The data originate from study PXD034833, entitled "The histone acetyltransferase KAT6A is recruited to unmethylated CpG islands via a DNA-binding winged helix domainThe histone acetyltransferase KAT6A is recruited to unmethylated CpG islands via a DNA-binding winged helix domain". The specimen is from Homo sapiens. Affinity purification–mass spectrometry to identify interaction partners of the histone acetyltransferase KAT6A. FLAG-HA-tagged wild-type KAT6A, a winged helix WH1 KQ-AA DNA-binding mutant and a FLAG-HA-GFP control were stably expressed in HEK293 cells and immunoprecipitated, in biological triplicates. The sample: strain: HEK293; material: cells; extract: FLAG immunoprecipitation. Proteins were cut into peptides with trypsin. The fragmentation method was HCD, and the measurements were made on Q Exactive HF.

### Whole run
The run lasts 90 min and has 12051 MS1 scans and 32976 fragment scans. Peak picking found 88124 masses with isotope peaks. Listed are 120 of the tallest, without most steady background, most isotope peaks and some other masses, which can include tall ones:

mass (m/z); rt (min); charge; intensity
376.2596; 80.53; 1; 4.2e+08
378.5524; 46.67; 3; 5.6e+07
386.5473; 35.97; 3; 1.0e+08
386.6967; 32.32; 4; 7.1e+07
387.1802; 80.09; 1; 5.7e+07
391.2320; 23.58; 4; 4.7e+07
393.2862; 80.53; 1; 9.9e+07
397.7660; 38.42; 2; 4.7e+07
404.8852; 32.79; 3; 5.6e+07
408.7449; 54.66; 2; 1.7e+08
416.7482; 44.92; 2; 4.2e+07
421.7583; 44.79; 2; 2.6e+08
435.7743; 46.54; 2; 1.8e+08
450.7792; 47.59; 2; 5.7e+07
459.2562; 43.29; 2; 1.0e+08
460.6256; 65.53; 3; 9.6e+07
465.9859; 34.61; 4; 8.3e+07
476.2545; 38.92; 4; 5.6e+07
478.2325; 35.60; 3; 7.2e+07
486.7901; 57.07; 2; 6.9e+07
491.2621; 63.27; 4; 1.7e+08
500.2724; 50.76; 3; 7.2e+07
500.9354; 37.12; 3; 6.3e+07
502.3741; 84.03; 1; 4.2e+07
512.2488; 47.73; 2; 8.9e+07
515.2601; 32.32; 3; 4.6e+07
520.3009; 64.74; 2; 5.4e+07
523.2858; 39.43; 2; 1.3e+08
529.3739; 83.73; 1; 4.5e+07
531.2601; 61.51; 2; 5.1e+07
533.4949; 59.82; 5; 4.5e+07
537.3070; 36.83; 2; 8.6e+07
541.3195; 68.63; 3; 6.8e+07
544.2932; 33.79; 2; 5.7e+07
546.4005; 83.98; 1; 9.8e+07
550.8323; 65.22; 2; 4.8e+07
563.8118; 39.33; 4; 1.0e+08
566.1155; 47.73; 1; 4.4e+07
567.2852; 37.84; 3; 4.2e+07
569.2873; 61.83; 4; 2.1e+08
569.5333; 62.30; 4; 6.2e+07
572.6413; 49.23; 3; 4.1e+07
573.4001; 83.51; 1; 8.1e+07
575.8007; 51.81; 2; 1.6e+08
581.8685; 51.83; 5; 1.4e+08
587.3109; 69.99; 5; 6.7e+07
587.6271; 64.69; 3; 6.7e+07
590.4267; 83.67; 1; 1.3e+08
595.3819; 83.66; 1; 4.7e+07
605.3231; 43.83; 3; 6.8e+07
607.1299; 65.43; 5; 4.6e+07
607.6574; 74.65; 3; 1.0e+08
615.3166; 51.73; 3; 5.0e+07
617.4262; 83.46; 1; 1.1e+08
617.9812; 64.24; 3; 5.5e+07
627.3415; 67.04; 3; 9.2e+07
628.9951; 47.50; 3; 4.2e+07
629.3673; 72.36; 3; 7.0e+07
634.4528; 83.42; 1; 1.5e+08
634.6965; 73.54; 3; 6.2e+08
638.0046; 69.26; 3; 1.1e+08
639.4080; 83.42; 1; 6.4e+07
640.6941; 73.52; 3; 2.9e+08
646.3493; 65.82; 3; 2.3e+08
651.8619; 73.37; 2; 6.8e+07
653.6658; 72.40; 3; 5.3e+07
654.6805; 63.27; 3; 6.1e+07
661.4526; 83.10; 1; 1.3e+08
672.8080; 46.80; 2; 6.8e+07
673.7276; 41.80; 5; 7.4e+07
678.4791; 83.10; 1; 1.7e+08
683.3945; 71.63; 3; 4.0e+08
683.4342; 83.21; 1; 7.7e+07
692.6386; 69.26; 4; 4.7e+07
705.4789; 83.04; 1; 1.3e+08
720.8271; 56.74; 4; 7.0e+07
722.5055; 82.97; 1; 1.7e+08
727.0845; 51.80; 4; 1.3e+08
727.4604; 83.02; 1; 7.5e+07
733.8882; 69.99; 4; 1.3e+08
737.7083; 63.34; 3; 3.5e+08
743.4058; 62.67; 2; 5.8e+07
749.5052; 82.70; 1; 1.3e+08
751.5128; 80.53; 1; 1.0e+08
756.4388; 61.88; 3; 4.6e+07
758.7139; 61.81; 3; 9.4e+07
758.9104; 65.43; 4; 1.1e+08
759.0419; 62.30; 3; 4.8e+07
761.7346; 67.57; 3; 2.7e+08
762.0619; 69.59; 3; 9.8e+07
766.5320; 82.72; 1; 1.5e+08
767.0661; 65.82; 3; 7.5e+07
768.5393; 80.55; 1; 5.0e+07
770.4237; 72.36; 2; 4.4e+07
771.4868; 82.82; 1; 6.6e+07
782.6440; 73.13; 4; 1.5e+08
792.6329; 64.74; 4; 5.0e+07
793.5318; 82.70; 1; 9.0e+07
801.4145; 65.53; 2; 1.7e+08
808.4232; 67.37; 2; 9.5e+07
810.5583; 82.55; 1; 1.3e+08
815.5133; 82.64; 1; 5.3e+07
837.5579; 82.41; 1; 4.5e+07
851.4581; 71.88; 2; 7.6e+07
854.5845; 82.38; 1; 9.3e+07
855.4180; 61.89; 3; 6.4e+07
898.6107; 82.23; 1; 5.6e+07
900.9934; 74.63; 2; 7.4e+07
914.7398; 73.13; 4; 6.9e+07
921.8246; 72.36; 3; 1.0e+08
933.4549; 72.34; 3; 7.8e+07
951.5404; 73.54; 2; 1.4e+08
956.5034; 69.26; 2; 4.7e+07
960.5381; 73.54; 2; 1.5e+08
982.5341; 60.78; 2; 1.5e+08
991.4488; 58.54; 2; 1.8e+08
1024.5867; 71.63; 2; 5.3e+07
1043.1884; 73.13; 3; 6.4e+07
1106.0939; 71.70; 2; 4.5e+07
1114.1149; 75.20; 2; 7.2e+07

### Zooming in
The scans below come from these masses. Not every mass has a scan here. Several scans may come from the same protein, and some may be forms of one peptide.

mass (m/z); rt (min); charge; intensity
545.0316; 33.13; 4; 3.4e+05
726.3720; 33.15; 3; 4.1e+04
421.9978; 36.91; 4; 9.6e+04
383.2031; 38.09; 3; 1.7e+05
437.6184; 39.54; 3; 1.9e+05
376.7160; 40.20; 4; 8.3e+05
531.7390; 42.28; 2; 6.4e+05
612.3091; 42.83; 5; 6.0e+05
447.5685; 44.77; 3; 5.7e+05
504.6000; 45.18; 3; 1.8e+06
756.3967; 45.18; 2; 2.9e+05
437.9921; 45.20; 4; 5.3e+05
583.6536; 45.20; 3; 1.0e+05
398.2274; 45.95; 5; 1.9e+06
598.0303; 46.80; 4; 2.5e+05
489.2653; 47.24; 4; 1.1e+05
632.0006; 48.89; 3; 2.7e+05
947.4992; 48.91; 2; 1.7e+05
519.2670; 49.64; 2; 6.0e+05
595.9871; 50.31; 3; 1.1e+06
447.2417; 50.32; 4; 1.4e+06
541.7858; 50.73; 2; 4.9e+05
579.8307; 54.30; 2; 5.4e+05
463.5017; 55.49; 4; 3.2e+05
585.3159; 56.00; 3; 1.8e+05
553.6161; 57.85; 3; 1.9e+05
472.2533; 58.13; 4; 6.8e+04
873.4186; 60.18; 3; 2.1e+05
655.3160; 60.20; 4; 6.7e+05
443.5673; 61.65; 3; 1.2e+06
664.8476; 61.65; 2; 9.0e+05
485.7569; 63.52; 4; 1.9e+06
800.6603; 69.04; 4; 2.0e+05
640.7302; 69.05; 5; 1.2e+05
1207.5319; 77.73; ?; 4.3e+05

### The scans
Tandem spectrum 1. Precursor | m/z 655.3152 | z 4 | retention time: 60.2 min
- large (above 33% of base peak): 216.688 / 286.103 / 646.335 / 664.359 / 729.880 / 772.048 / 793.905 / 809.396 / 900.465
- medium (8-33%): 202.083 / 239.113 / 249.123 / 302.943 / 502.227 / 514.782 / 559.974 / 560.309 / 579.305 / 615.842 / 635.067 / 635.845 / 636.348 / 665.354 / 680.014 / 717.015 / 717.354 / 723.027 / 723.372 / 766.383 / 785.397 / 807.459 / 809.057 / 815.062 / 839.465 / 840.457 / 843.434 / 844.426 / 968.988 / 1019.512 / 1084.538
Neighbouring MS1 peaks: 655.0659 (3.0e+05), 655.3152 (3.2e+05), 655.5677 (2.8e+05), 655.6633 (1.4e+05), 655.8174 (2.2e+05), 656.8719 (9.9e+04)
Leading candidate: SSEFETHNVQMGLEEVQNINRR as its M+1 isotope
Match probability: 99%
Peak assignments:
- internal TH, 239.11
- b3-H2O, 286.10
- y8^2, 514.78
- y9^2, 579.31
- y10^2, 635.85
- y10^2 M+1, 636.35
- y16^3, 646.34
- y11^2, 664.36
- y17^3, 680.01
- y18^3, 723.03
- y12^2, 729.88
- y19^3, 772.05
- y13-NH3^2, 785.40
- y13^2, 793.91
- b21^3, 815.06
- y14^2, 843.43
- y15^2, 900.47
- y16^2, 968.99
- y17^2, 1019.51

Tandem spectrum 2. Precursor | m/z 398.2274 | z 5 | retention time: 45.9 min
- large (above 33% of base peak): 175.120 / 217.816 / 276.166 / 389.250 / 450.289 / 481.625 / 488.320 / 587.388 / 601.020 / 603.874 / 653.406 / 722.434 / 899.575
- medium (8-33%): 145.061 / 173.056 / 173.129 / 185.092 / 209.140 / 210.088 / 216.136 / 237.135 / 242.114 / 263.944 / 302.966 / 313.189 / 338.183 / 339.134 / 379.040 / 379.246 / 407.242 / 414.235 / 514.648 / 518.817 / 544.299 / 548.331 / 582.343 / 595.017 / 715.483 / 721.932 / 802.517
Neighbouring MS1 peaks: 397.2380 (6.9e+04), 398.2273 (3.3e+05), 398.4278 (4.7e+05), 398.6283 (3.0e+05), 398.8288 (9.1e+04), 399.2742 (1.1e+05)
Leading candidate: SQKQVKVEMSGPVTVLTR
Match probability: 60%
Peak assignments:
- y1, 175.12
- internal SGP, 242.11
- y2, 276.17
- y3, 389.25
- y4, 488.32

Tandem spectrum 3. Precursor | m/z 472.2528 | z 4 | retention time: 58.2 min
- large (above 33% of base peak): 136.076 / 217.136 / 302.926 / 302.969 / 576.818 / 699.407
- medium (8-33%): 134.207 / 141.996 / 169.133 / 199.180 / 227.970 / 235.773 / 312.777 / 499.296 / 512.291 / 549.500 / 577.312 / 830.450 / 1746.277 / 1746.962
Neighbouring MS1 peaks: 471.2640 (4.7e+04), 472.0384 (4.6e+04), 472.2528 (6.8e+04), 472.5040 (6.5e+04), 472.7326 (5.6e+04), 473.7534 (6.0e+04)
Leading candidate: QSLEYLEQVRQHLSR
Match probability: 60%
Peak assignments:
- immonium Y, 136.08
- y4, 512.29
- y9^2, 576.82

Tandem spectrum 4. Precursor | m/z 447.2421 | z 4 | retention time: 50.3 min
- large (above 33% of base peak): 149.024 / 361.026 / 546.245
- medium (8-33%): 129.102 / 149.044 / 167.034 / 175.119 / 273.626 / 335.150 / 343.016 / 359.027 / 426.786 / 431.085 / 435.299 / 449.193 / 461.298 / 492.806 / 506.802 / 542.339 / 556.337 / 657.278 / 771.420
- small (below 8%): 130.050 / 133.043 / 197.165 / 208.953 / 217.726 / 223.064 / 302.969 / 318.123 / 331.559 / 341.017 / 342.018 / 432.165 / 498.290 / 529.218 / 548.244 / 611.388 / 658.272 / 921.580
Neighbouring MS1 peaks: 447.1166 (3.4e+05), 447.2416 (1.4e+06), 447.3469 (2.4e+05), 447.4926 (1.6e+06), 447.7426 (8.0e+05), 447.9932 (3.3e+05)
Leading candidate: KIVLRLEC(cam)VEPNC(cam)R
Match probability: 99%
Peak assignments:
- immonium C(cam), 133.04
- y1, 175.12
- y4^2, 273.63
- y2-NH3, 318.12
- y2, 335.15
- b7^2, 426.79
- y3-NH3, 432.17
- y3, 449.19
- b8-NH3^2, 498.29
- b8^2, 506.80
- y4-NH3, 529.22
- y4, 546.25
- b9^2, 556.34
- y5-H2O, 657.28

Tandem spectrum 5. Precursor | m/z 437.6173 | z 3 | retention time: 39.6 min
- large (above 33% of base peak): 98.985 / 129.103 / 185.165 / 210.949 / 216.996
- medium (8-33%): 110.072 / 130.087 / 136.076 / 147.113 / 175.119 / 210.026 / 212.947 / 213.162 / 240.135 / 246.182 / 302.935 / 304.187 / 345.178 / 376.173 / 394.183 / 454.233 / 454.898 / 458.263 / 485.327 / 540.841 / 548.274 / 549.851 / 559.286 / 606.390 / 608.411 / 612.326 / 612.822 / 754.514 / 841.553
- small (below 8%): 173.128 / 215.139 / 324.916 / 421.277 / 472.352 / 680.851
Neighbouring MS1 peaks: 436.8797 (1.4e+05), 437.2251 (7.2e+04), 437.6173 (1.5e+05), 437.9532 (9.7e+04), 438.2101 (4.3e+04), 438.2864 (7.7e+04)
Leading candidate: VLEKSPGKLLVK
Match probability: 99%
Peak assignments:
- y1-H2O, 129.10
- y1-NH3, 130.09
- y1, 147.11
- a2, 185.17
- b2, 213.16
- y2, 246.18
- internal EKS, 345.18
- y8^2, 421.28
- internal LEKS, 458.26
- y4, 472.35
- y9^2, 485.33
- y10-H2O^2, 540.84
- y10^2, 549.85
- y11^2, 606.39
- internal PGKLLV, 608.41
- y7, 754.51
- y8, 841.55

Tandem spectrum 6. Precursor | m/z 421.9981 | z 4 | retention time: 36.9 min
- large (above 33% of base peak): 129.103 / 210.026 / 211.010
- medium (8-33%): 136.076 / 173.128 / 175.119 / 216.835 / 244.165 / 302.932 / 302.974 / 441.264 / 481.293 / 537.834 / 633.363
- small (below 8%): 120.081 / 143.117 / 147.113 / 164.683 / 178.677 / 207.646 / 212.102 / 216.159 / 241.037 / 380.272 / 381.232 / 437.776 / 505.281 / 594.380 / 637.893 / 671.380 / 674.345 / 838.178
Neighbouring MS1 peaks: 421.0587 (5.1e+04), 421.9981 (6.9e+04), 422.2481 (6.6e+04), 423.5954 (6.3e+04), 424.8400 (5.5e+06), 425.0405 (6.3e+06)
Leading candidate: AGPNASIISLKSDKKR
Match probability: 99%
Peak assignments:
- y1, 175.12
- y3-NH3^2, 207.65
- y3^2, 216.16
- y6^2, 381.23
- y7^2, 437.78
- y8^2, 481.29
- y9^2, 537.83
- y10^2, 594.38
- y5, 633.36
- y11^2, 637.89

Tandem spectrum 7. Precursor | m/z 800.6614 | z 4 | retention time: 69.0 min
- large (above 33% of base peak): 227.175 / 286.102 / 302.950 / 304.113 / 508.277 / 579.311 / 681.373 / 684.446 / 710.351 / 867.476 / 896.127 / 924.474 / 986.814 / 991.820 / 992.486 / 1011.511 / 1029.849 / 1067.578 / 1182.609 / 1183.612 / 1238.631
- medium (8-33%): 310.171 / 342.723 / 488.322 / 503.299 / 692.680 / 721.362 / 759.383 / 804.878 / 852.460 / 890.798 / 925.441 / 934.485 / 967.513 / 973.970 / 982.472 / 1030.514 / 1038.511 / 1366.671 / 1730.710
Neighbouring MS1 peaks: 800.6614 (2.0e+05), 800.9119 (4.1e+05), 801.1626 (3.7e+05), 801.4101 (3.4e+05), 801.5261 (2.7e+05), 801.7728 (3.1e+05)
Leading candidate: LLGDDPKEEEKLESHLQNLSTLMAPTYK
Match probability: 90%
Peak assignments:
- b2, 227.18
- y2, 310.17
- y4, 508.28
- y5, 579.31
- b18^3, 692.68
- y6, 710.35
- b20^3, 759.38
- y23^3, 896.13
- y8, 924.47
- y24^3, 934.49
- y26^3, 991.82
- y9, 1011.51
- b18^2, 1038.51
- y11, 1238.63

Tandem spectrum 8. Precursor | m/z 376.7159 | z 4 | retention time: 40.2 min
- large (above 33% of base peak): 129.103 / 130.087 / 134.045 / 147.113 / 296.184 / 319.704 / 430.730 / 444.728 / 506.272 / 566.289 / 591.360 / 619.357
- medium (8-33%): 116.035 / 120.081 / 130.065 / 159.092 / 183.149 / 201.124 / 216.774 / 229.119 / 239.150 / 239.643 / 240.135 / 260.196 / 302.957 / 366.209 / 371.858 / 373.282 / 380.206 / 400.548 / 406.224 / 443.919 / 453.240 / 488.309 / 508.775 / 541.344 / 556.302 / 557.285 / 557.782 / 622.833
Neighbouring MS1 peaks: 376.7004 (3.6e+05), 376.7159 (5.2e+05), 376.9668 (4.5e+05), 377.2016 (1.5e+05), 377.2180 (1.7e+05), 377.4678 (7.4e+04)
Leading candidate: RRPYWEKDIIK
Match probability: 99%
Peak assignments:
- y1-H2O, 129.10
- y1-NH3, 130.09
- y1, 147.11
- immonium W, 159.09
- y2, 260.20
- b2-NH3, 296.18
- y3, 373.28
- b5^2, 380.21
- b6^2, 444.73
- y4, 488.31
- b7^2, 508.78
- b4-NH3, 556.30
- b8-H2O^2, 557.29
- b8^2, 566.29
- b9^2, 622.83

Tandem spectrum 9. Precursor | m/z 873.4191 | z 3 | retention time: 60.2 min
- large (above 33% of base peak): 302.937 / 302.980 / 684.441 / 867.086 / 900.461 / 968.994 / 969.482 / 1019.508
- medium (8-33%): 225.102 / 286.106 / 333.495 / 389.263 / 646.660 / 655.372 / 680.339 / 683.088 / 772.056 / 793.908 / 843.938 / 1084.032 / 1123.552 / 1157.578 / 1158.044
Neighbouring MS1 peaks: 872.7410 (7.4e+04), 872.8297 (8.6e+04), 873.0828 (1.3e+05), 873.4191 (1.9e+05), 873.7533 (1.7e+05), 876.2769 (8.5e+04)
Leading candidate: SSEFETHNVQMGLEEVQNINRR as its M+1 isotope
Match probability: 90%
Peak assignments:
- b3-H2O, 286.11
- y5-NH3, 655.37
- y13^2, 793.91
- p-H2O^3, 867.09
- y15^2, 900.46
- y16^2, 968.99
- y17^2, 1019.51
- y18^2, 1084.03
- y19^2, 1157.58

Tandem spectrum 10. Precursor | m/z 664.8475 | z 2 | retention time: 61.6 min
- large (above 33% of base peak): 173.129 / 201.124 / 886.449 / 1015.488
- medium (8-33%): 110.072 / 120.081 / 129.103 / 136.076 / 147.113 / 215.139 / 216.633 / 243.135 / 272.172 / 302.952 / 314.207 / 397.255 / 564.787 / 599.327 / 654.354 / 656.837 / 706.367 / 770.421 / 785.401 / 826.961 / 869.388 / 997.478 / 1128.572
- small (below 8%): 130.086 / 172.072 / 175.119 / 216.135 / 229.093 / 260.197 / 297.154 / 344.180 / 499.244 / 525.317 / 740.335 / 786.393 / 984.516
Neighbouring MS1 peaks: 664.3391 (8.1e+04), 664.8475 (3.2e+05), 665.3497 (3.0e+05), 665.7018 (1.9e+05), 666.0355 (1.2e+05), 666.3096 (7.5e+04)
Leading candidate: SIIETMEQHLK
Match probability: 99%
Peak assignments:
- immonium H, 110.07
- y1-H2O, 129.10
- y1-NH3, 130.09
- y1, 147.11
- a2, 173.13
- b2, 201.12
- internal IE-CO, 215.14
- internal IE, 243.14
- y2, 260.20
- b3, 314.21
- internal IET, 344.18
- y3, 397.26
- y8-H2O^2, 499.24
- y4, 525.32
- y9^2, 564.79
- y5, 654.35
- y6, 785.40
- y7, 886.45
- y8-H2O, 997.48
- y8, 1015.49
- y9, 1128.57

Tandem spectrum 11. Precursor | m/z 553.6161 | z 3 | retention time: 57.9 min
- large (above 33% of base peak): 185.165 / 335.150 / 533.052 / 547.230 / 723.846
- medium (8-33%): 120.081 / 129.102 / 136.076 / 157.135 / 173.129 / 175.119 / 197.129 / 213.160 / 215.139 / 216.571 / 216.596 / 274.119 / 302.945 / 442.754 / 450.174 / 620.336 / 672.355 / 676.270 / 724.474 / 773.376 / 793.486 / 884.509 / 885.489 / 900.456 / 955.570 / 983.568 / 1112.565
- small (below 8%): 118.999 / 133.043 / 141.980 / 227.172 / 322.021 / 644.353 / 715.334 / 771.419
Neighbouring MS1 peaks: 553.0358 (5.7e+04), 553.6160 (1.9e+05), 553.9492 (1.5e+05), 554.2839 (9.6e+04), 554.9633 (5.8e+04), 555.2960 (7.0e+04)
Leading candidate: IVLRLEC(cam)VEPN(deam)C(cam)R
Match probability: 99%
Peak assignments:
- immonium C(cam), 133.04
- y1, 175.12
- a2, 185.17
- b2, 213.16
- y4^2, 274.12
- y2, 335.15
- b7^2, 442.75
- y3, 450.17
- y4, 547.23
- y5, 676.27
- y11-NH3^2, 715.33
- y11^2, 723.85
- b6, 724.47
- y12^2, 773.38
- b7, 884.51
- b8, 983.57

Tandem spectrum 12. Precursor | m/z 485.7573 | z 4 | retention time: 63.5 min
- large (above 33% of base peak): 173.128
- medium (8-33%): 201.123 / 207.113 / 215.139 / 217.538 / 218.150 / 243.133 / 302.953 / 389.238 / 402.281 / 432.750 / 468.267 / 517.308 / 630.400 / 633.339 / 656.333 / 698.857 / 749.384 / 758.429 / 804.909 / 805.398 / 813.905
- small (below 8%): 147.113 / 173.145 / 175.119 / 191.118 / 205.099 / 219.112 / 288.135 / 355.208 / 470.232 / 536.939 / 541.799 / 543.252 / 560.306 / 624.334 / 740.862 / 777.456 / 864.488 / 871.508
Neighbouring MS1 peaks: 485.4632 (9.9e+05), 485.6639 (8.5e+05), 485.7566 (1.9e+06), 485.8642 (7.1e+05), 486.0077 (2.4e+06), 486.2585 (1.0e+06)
Against scan 10, the neutral mass is about 611.32 Da heavier. Shared peaks include scan 10's b2 and y1. Moved by the same mass: scan 10's y2 to 871.51 (y7 here).
Leading candidate: SIIETMEQHLKQFHAK
Match probability: 99%
Peak assignments:
- y1, 147.11
- a2, 173.13
- b2, 201.12
- internal IE-CO, 215.14
- y2, 218.15
- internal IE, 243.13
- y3, 355.21
- y9-NH3^2, 560.31
- y10-H2O^2, 624.33
- y10^2, 633.34
- y11^2, 698.86
- y12^2, 749.38
- y6, 758.43
- y13-NH3^2, 805.40
- y13^2, 813.91
- y7, 871.51
Looks chimeric with: EREQIKSLNNQFASFIDKVR [z=5] - y1 175.12, y3 402.28, y4 517.31, b4 543.25, b5 656.33, y6 777.46, y7 864.49

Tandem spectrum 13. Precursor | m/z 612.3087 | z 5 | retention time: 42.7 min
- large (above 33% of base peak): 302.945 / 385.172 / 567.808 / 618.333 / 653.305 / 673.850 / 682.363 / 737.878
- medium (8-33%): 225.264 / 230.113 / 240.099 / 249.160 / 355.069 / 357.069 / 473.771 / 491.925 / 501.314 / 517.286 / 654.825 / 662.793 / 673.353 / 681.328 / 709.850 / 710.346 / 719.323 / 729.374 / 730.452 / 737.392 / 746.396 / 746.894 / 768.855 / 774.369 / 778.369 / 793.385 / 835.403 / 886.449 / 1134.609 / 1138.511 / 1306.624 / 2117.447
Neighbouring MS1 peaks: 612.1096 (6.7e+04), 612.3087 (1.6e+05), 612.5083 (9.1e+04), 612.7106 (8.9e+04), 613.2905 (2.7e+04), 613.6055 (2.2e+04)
Leading candidate: QTTAAELDSHTPALEQQTTSSEKTPTKR as its M+1 isotope
Match probability: 90%
Peak assignments:
- b2, 230.11
- b4-NH3, 385.17
- y8^2, 473.77
- y4, 501.31
- y9^2, 517.29
- y10^2, 567.81
- y11^2, 618.33
- b13-H2O^2, 653.31
- y12-H2O^2, 673.35
- y12-NH3^2, 673.85
- y12^2, 682.36
- b14-H2O^2, 709.85
- b14-NH3^2, 710.35
- y6, 730.45
- y13-H2O^2, 737.39
- y13-NH3^2, 737.88
- y13^2, 746.40
- y13^2 M+1, 746.89
- b15-H2O^2, 774.37
- y10, 1134.61
- b11-NH3, 1138.51

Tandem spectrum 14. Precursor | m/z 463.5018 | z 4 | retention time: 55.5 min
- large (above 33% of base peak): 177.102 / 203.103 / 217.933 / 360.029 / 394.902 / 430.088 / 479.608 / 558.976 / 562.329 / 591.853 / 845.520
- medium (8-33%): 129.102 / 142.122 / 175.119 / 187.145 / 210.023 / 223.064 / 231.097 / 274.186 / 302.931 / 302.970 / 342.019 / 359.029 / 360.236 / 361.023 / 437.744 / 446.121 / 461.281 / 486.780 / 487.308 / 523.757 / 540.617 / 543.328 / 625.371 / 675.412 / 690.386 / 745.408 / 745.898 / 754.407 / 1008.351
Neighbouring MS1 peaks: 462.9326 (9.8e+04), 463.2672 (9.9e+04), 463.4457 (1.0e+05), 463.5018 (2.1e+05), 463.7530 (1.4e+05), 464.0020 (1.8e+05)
Leading candidate: ITEEEFEKGLLTTGKR
Match probability: 99%
Peak assignments:
- y1, 175.12
- a2, 187.15
- y3, 360.24
- y4, 461.28
- y9^2, 487.31
- y10-NH3^2, 543.33
- y5, 562.33
- y11^2, 625.37
- y6, 675.41
- y13-H2O^2, 745.41
- y13-NH3^2, 745.90
- y13^2, 754.41
- y8, 845.52

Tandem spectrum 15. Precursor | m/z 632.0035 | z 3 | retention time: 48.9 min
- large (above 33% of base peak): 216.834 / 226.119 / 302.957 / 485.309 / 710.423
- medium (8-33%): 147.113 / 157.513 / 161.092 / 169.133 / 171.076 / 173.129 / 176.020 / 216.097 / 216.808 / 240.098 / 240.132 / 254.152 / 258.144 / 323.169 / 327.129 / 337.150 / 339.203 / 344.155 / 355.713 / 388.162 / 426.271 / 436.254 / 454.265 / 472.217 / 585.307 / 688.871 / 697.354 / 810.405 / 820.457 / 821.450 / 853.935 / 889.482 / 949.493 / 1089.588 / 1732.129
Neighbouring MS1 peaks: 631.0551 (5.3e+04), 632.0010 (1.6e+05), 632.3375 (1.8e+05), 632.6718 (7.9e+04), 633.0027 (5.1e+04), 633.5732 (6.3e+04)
Leading candidate: LSGPVMQQSQQPQPLQK
Match probability: 90%
Peak assignments:
- y1, 147.11
- a2, 173.13
- internal QS, 216.10
- internal QP, 226.12
- b3-H2O, 240.13
- internal GPV, 254.15
- b3, 258.14
- internal PQP, 323.17
- internal QPL, 339.20
- internal QQS, 344.16
- y6^2, 355.71
- internal MQQ, 388.16
- a5, 426.27
- b5-H2O, 436.25
- b5, 454.27
- internal QQSQ, 472.22
- y4, 485.31
- b6, 585.31
- y6, 710.42
- y14-NH3^2, 810.41
- y7-NH3, 821.45

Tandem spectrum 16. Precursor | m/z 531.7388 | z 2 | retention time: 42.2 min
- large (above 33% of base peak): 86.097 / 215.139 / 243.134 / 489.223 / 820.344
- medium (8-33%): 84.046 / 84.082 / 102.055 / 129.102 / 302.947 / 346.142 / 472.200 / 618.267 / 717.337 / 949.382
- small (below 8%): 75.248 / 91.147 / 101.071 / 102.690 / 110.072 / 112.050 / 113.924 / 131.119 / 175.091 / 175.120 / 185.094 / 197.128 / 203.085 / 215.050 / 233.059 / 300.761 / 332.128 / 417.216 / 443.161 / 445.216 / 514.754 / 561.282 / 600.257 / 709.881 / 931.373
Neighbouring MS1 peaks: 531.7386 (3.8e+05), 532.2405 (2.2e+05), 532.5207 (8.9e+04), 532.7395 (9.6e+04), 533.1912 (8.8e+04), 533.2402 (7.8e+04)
Leading candidate: LECVEPNCR
Match probability: 99%
Peak assignments:
- immonium E-H2O, 84.05
- immonium L/I, 86.10
- immonium E, 102.06
- internal CV-CO, 175.09
- y1, 175.12
- internal CV, 203.09
- internal EC-H2O, 215.05
- a2, 215.14
- internal EC, 233.06
- b2, 243.13
- internal ECV, 332.13
- b3, 346.14
- a4, 417.22
- b4, 445.22
- y4-NH3, 472.20
- y4, 489.22
- y5-H2O, 600.26
- y5, 618.27
- y6, 717.34
- y7, 820.34
- y8-H2O, 931.37
- y8, 949.38

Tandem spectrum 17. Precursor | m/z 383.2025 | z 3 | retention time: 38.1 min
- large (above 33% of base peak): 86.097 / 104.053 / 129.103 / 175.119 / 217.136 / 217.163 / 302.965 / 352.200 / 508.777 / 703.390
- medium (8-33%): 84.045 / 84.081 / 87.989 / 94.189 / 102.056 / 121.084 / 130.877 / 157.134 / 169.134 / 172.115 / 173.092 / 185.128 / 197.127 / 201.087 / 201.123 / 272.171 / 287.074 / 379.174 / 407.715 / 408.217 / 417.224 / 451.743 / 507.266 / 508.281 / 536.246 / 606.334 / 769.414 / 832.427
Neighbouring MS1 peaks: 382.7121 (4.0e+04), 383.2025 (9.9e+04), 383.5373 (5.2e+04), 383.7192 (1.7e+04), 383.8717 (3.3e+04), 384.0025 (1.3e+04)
Leading candidate: MLAEPVKTCR
Match probability: 99%
Peak assignments:
- immonium E-H2O, 84.05
- immonium K-NH3, 84.08
- immonium L/I, 86.10
- immonium M, 104.05
- internal LA-CO, 157.13
- internal PV-CO, 169.13
- internal AE-CO, 173.09
- y1, 175.12
- internal LA, 185.13
- internal PV, 197.13
- internal AE, 201.09
- a2, 217.14
- y6^2, 352.20
- y3, 379.17
- y7-H2O^2, 407.72
- y4, 507.27
- y9^2, 508.78
- y5, 606.33
- y6, 703.39
- b7, 769.41
- y7, 832.43

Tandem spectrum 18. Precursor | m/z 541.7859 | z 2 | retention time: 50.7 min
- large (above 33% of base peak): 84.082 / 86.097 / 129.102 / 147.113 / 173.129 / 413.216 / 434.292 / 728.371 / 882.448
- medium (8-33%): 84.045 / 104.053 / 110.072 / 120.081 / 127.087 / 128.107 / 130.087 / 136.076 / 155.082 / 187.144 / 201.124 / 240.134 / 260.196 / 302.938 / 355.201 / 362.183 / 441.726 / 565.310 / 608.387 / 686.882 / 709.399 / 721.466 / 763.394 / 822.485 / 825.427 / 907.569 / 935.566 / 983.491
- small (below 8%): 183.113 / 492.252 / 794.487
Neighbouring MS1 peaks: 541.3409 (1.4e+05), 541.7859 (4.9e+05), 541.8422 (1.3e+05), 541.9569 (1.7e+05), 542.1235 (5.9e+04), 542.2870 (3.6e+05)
Leading candidate: VTGPYNRYI
Match probability: 99%
Peak assignments:
- immonium L/I, 86.10
- internal GP-CO, 127.09
- immonium Y, 136.08
- internal GP, 155.08
- a2, 173.13
- b2-H2O, 183.11
- b2, 201.12
- b3-H2O, 240.13
- b4, 355.20
- y6^2, 413.22
- y7^2, 441.73
- y8^2, 492.25
- y4, 565.31
- y5, 728.37
- y6, 825.43
- y7, 882.45
- y8, 983.49

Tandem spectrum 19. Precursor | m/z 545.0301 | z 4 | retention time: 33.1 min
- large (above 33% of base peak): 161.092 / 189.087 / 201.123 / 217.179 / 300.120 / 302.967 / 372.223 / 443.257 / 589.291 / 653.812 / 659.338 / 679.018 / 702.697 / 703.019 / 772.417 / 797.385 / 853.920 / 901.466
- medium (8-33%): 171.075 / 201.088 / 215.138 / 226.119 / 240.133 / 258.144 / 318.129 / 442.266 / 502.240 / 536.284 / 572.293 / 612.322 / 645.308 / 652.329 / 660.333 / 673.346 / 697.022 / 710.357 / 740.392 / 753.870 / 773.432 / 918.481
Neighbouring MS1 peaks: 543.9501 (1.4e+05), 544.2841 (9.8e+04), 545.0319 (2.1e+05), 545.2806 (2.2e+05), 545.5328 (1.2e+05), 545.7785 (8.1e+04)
Leading candidate: AAAEKLSSLENSSNKNEKEK
Match probability: 90%
Peak assignments:
- y2-H2O, 258.14
- internal AEKL, 442.27
- y10^2, 589.29
- y16^3, 612.32
- y11-NH3^2, 645.31
- y11^2, 653.81
- y18^3, 679.02
- y19^3, 702.70
- y12^2, 710.36
- b8-H2O, 740.39
- y13^2, 753.87
- y14^2, 797.39
- y15^2, 853.92

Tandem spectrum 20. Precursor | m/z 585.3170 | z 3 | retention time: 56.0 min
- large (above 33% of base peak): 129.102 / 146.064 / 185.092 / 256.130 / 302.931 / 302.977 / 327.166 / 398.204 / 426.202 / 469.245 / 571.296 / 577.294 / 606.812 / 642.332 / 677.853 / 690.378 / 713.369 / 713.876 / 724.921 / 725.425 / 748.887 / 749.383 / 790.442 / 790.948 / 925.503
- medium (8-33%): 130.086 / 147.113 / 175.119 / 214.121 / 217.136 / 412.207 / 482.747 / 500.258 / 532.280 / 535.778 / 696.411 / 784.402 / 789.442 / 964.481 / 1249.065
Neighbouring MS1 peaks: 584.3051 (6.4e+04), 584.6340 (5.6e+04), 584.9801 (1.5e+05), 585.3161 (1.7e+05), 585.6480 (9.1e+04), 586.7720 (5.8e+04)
Leading candidate: PSAAAAAIAVAAAEEERR
Match probability: 60%
Peak assignments:
- y1, 175.12
- b2, 185.09
- b3, 256.13
- b4, 327.17
- b5, 398.20
- b6, 469.25
- y4-H2O, 571.30

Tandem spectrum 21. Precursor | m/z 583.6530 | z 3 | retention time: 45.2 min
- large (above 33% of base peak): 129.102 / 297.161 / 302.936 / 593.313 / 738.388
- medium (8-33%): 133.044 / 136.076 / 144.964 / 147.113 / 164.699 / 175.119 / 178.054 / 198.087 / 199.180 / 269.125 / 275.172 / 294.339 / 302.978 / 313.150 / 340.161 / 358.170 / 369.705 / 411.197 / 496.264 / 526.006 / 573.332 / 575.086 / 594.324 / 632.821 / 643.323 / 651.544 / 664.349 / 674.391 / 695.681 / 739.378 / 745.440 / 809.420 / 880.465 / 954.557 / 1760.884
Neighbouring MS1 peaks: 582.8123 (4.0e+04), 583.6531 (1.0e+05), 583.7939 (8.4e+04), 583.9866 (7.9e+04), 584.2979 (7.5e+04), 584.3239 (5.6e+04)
Leading candidate: KLKLDVGEAMAPPSHR
Match probability: 90%
Peak assignments:
- y1, 175.12
- y5^2, 297.16
- y4, 496.26
- y5, 593.31
- y6, 664.35
- b9, 954.56

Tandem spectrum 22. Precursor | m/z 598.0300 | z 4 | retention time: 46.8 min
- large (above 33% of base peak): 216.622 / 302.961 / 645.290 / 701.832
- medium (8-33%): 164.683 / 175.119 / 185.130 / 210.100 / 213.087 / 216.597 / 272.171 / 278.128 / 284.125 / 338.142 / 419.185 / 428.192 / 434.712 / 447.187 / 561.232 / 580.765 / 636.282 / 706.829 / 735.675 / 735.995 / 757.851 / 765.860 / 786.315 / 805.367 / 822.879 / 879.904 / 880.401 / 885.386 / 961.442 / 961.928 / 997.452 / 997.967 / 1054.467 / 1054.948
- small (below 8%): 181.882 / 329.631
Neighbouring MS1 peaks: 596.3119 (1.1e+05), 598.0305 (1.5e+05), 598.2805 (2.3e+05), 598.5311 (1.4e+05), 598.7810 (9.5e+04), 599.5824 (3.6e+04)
Leading candidate: LAPDAYNNQIEYEHRAPECR
Match probability: 99%
Peak assignments:
- y1, 175.12
- b2, 185.13
- internal PD, 213.09
- y2, 278.13
- internal APD, 284.13
- y7^2, 434.71
- internal PDAY, 447.19
- internal PDAYN, 561.23
- y9^2, 580.77
- y10-H2O^2, 636.28
- y10^2, 645.29
- y11^2, 701.83
- y18^3, 735.68
- y12^2, 765.86
- y13^2, 822.88
- y14^2, 879.90
- y14^2 M+1, 880.40
- y15^2, 961.44
- y8, 997.45
- y17^2, 1054.47

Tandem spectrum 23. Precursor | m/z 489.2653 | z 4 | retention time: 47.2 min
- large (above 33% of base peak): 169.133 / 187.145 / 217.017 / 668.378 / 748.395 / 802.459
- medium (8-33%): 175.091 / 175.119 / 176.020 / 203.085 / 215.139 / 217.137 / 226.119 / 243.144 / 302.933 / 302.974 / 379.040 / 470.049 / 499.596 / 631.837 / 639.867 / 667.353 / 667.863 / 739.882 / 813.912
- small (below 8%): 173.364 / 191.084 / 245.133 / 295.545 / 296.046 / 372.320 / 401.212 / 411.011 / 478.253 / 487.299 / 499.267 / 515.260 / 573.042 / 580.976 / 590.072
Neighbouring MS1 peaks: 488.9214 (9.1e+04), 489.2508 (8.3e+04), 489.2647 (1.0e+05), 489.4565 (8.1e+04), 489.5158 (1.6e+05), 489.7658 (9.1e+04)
Leading candidate: TILMC(cam)GPLIKEETHRR
Match probability: 90%
Peak assignments:
- y1, 175.12
- a2, 187.15
- b2, 215.14
- internal LM-CO, 217.14
- internal LM, 245.13
- y7^2, 478.25
- y12^3, 499.27
- y10^2, 639.87
- y11^2, 668.38
- y12-NH3^2, 739.88
- y12^2, 748.40
- y13^2, 813.91

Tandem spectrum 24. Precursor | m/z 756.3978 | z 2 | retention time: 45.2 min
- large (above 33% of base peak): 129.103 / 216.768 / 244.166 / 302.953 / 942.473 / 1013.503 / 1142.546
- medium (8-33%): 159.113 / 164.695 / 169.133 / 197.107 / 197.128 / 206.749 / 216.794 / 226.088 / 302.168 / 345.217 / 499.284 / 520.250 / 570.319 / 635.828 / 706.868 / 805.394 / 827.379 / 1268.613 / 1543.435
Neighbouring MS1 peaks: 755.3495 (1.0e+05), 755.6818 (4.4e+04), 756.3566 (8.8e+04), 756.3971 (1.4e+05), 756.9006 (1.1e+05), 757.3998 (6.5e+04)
Leading candidate: AGLKEAPEGWQTPK
Match probability: 90%
Peak assignments:
- y1-H2O, 129.10
- y2, 244.17
- y3, 345.22
- b5, 499.28
- b6, 570.32
- y11^2, 635.83
- y8, 942.47
- y9, 1013.50
- y10, 1142.55
- b12, 1268.61

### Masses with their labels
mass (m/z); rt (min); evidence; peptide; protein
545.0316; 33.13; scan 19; AAAEKLSSLENSSNKNEKEK; TET2
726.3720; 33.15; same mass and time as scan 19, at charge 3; AAAEKLSSLENSSNKNEKEK; TET2
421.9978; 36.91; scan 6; AGPNASIISLKSDKKR; NAT10
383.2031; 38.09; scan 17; MLAEPVKTCR; TET2
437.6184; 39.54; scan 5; VLEKSPGKLLVK; MECP2
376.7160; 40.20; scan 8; RRPYWEKDIIK; MRPL30
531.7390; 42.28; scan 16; LECVEPNCR; RPL36A (or a close relative)
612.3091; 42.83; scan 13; QTTAAELDSHTPALEQQTTSSEKTPTKR as its M+1 isotope; TET2
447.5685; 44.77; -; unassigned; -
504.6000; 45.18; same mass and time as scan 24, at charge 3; AGLKEAPEGWQTPK; AURKAIP1
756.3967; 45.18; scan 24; AGLKEAPEGWQTPK; AURKAIP1
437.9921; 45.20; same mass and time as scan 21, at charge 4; KLKLDVGEAMAPPSHR; PELP1
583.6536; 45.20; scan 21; KLKLDVGEAMAPPSHR; PELP1
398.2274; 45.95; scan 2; SQKQVKVEMSGPVTVLTR (uncertain); TET2, if the peptide is right
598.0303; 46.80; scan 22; LAPDAYNNQIEYEHRAPECR; TET2
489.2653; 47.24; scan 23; TILMC(cam)GPLIKEETHRR; PELP1
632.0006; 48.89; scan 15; LSGPVMQQSQQPQPLQK; TET2
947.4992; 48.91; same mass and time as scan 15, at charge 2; LSGPVMQQSQQPQPLQK; TET2
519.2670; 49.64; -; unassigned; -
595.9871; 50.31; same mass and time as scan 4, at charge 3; KIVLRLEC(cam)VEPNC(cam)R; RPL36A (or a close relative)
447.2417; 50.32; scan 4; KIVLRLEC(cam)VEPNC(cam)R; RPL36A (or a close relative)
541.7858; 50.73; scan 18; VTGPYNRYI; TET2
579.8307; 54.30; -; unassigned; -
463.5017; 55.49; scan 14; ITEEEFEKGLLTTGKR; DDX55
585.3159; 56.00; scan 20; PSAAAAAIAVAAAEEERR (uncertain); -
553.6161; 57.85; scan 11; IVLRLEC(cam)VEPN(deam)C(cam)R; RPL36A (or a close relative)
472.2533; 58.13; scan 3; QSLEYLEQVRQHLSR (uncertain); GTPBP4, if the peptide is right
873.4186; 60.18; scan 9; SSEFETHNVQMGLEEVQNINRR as its M+1 isotope; TET2
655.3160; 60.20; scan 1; SSEFETHNVQMGLEEVQNINRR as its M+1 isotope; TET2
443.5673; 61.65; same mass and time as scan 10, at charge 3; SIIETMEQHLK; TET2
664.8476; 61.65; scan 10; SIIETMEQHLK; TET2
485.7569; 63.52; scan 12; SIIETMEQHLKQFHAK; TET2
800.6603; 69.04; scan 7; LLGDDPKEEEKLESHLQNLSTLMAPTYK; TET2
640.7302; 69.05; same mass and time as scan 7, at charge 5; LLGDDPKEEEKLESHLQNLSTLMAPTYK; TET2
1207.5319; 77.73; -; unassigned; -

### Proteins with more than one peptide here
- Scans 1, 7, 9, 10, 12, 13, 15, 17, 18, 19 and 22: 10 peptides of Methylcytosine dioxygenase TET2 (TET2, Q6N021). These scans cover residues 794-815, 1023-1038, 1068-1095, 1311-1338, 1340-1359, 1456-1465, 1474-1493, 1517-1533 and 1994-2002 of its 2002 residues. Scan 2 may belong here too.
- Scans 4, 11 and 16: 3 peptides of Large ribosomal subunit protein eL42 (RPL36A, P83881). These scans cover residues 65-78 of its 106 residues. Each could also come from a close relative.
- Scans 21 and 23: 2 peptides of Proline-, glutamic acid- and leucine-rich protein 1 (PELP1, Q8IZL8). These scans cover residues 496-511 and 532-547 of its 1130 residues.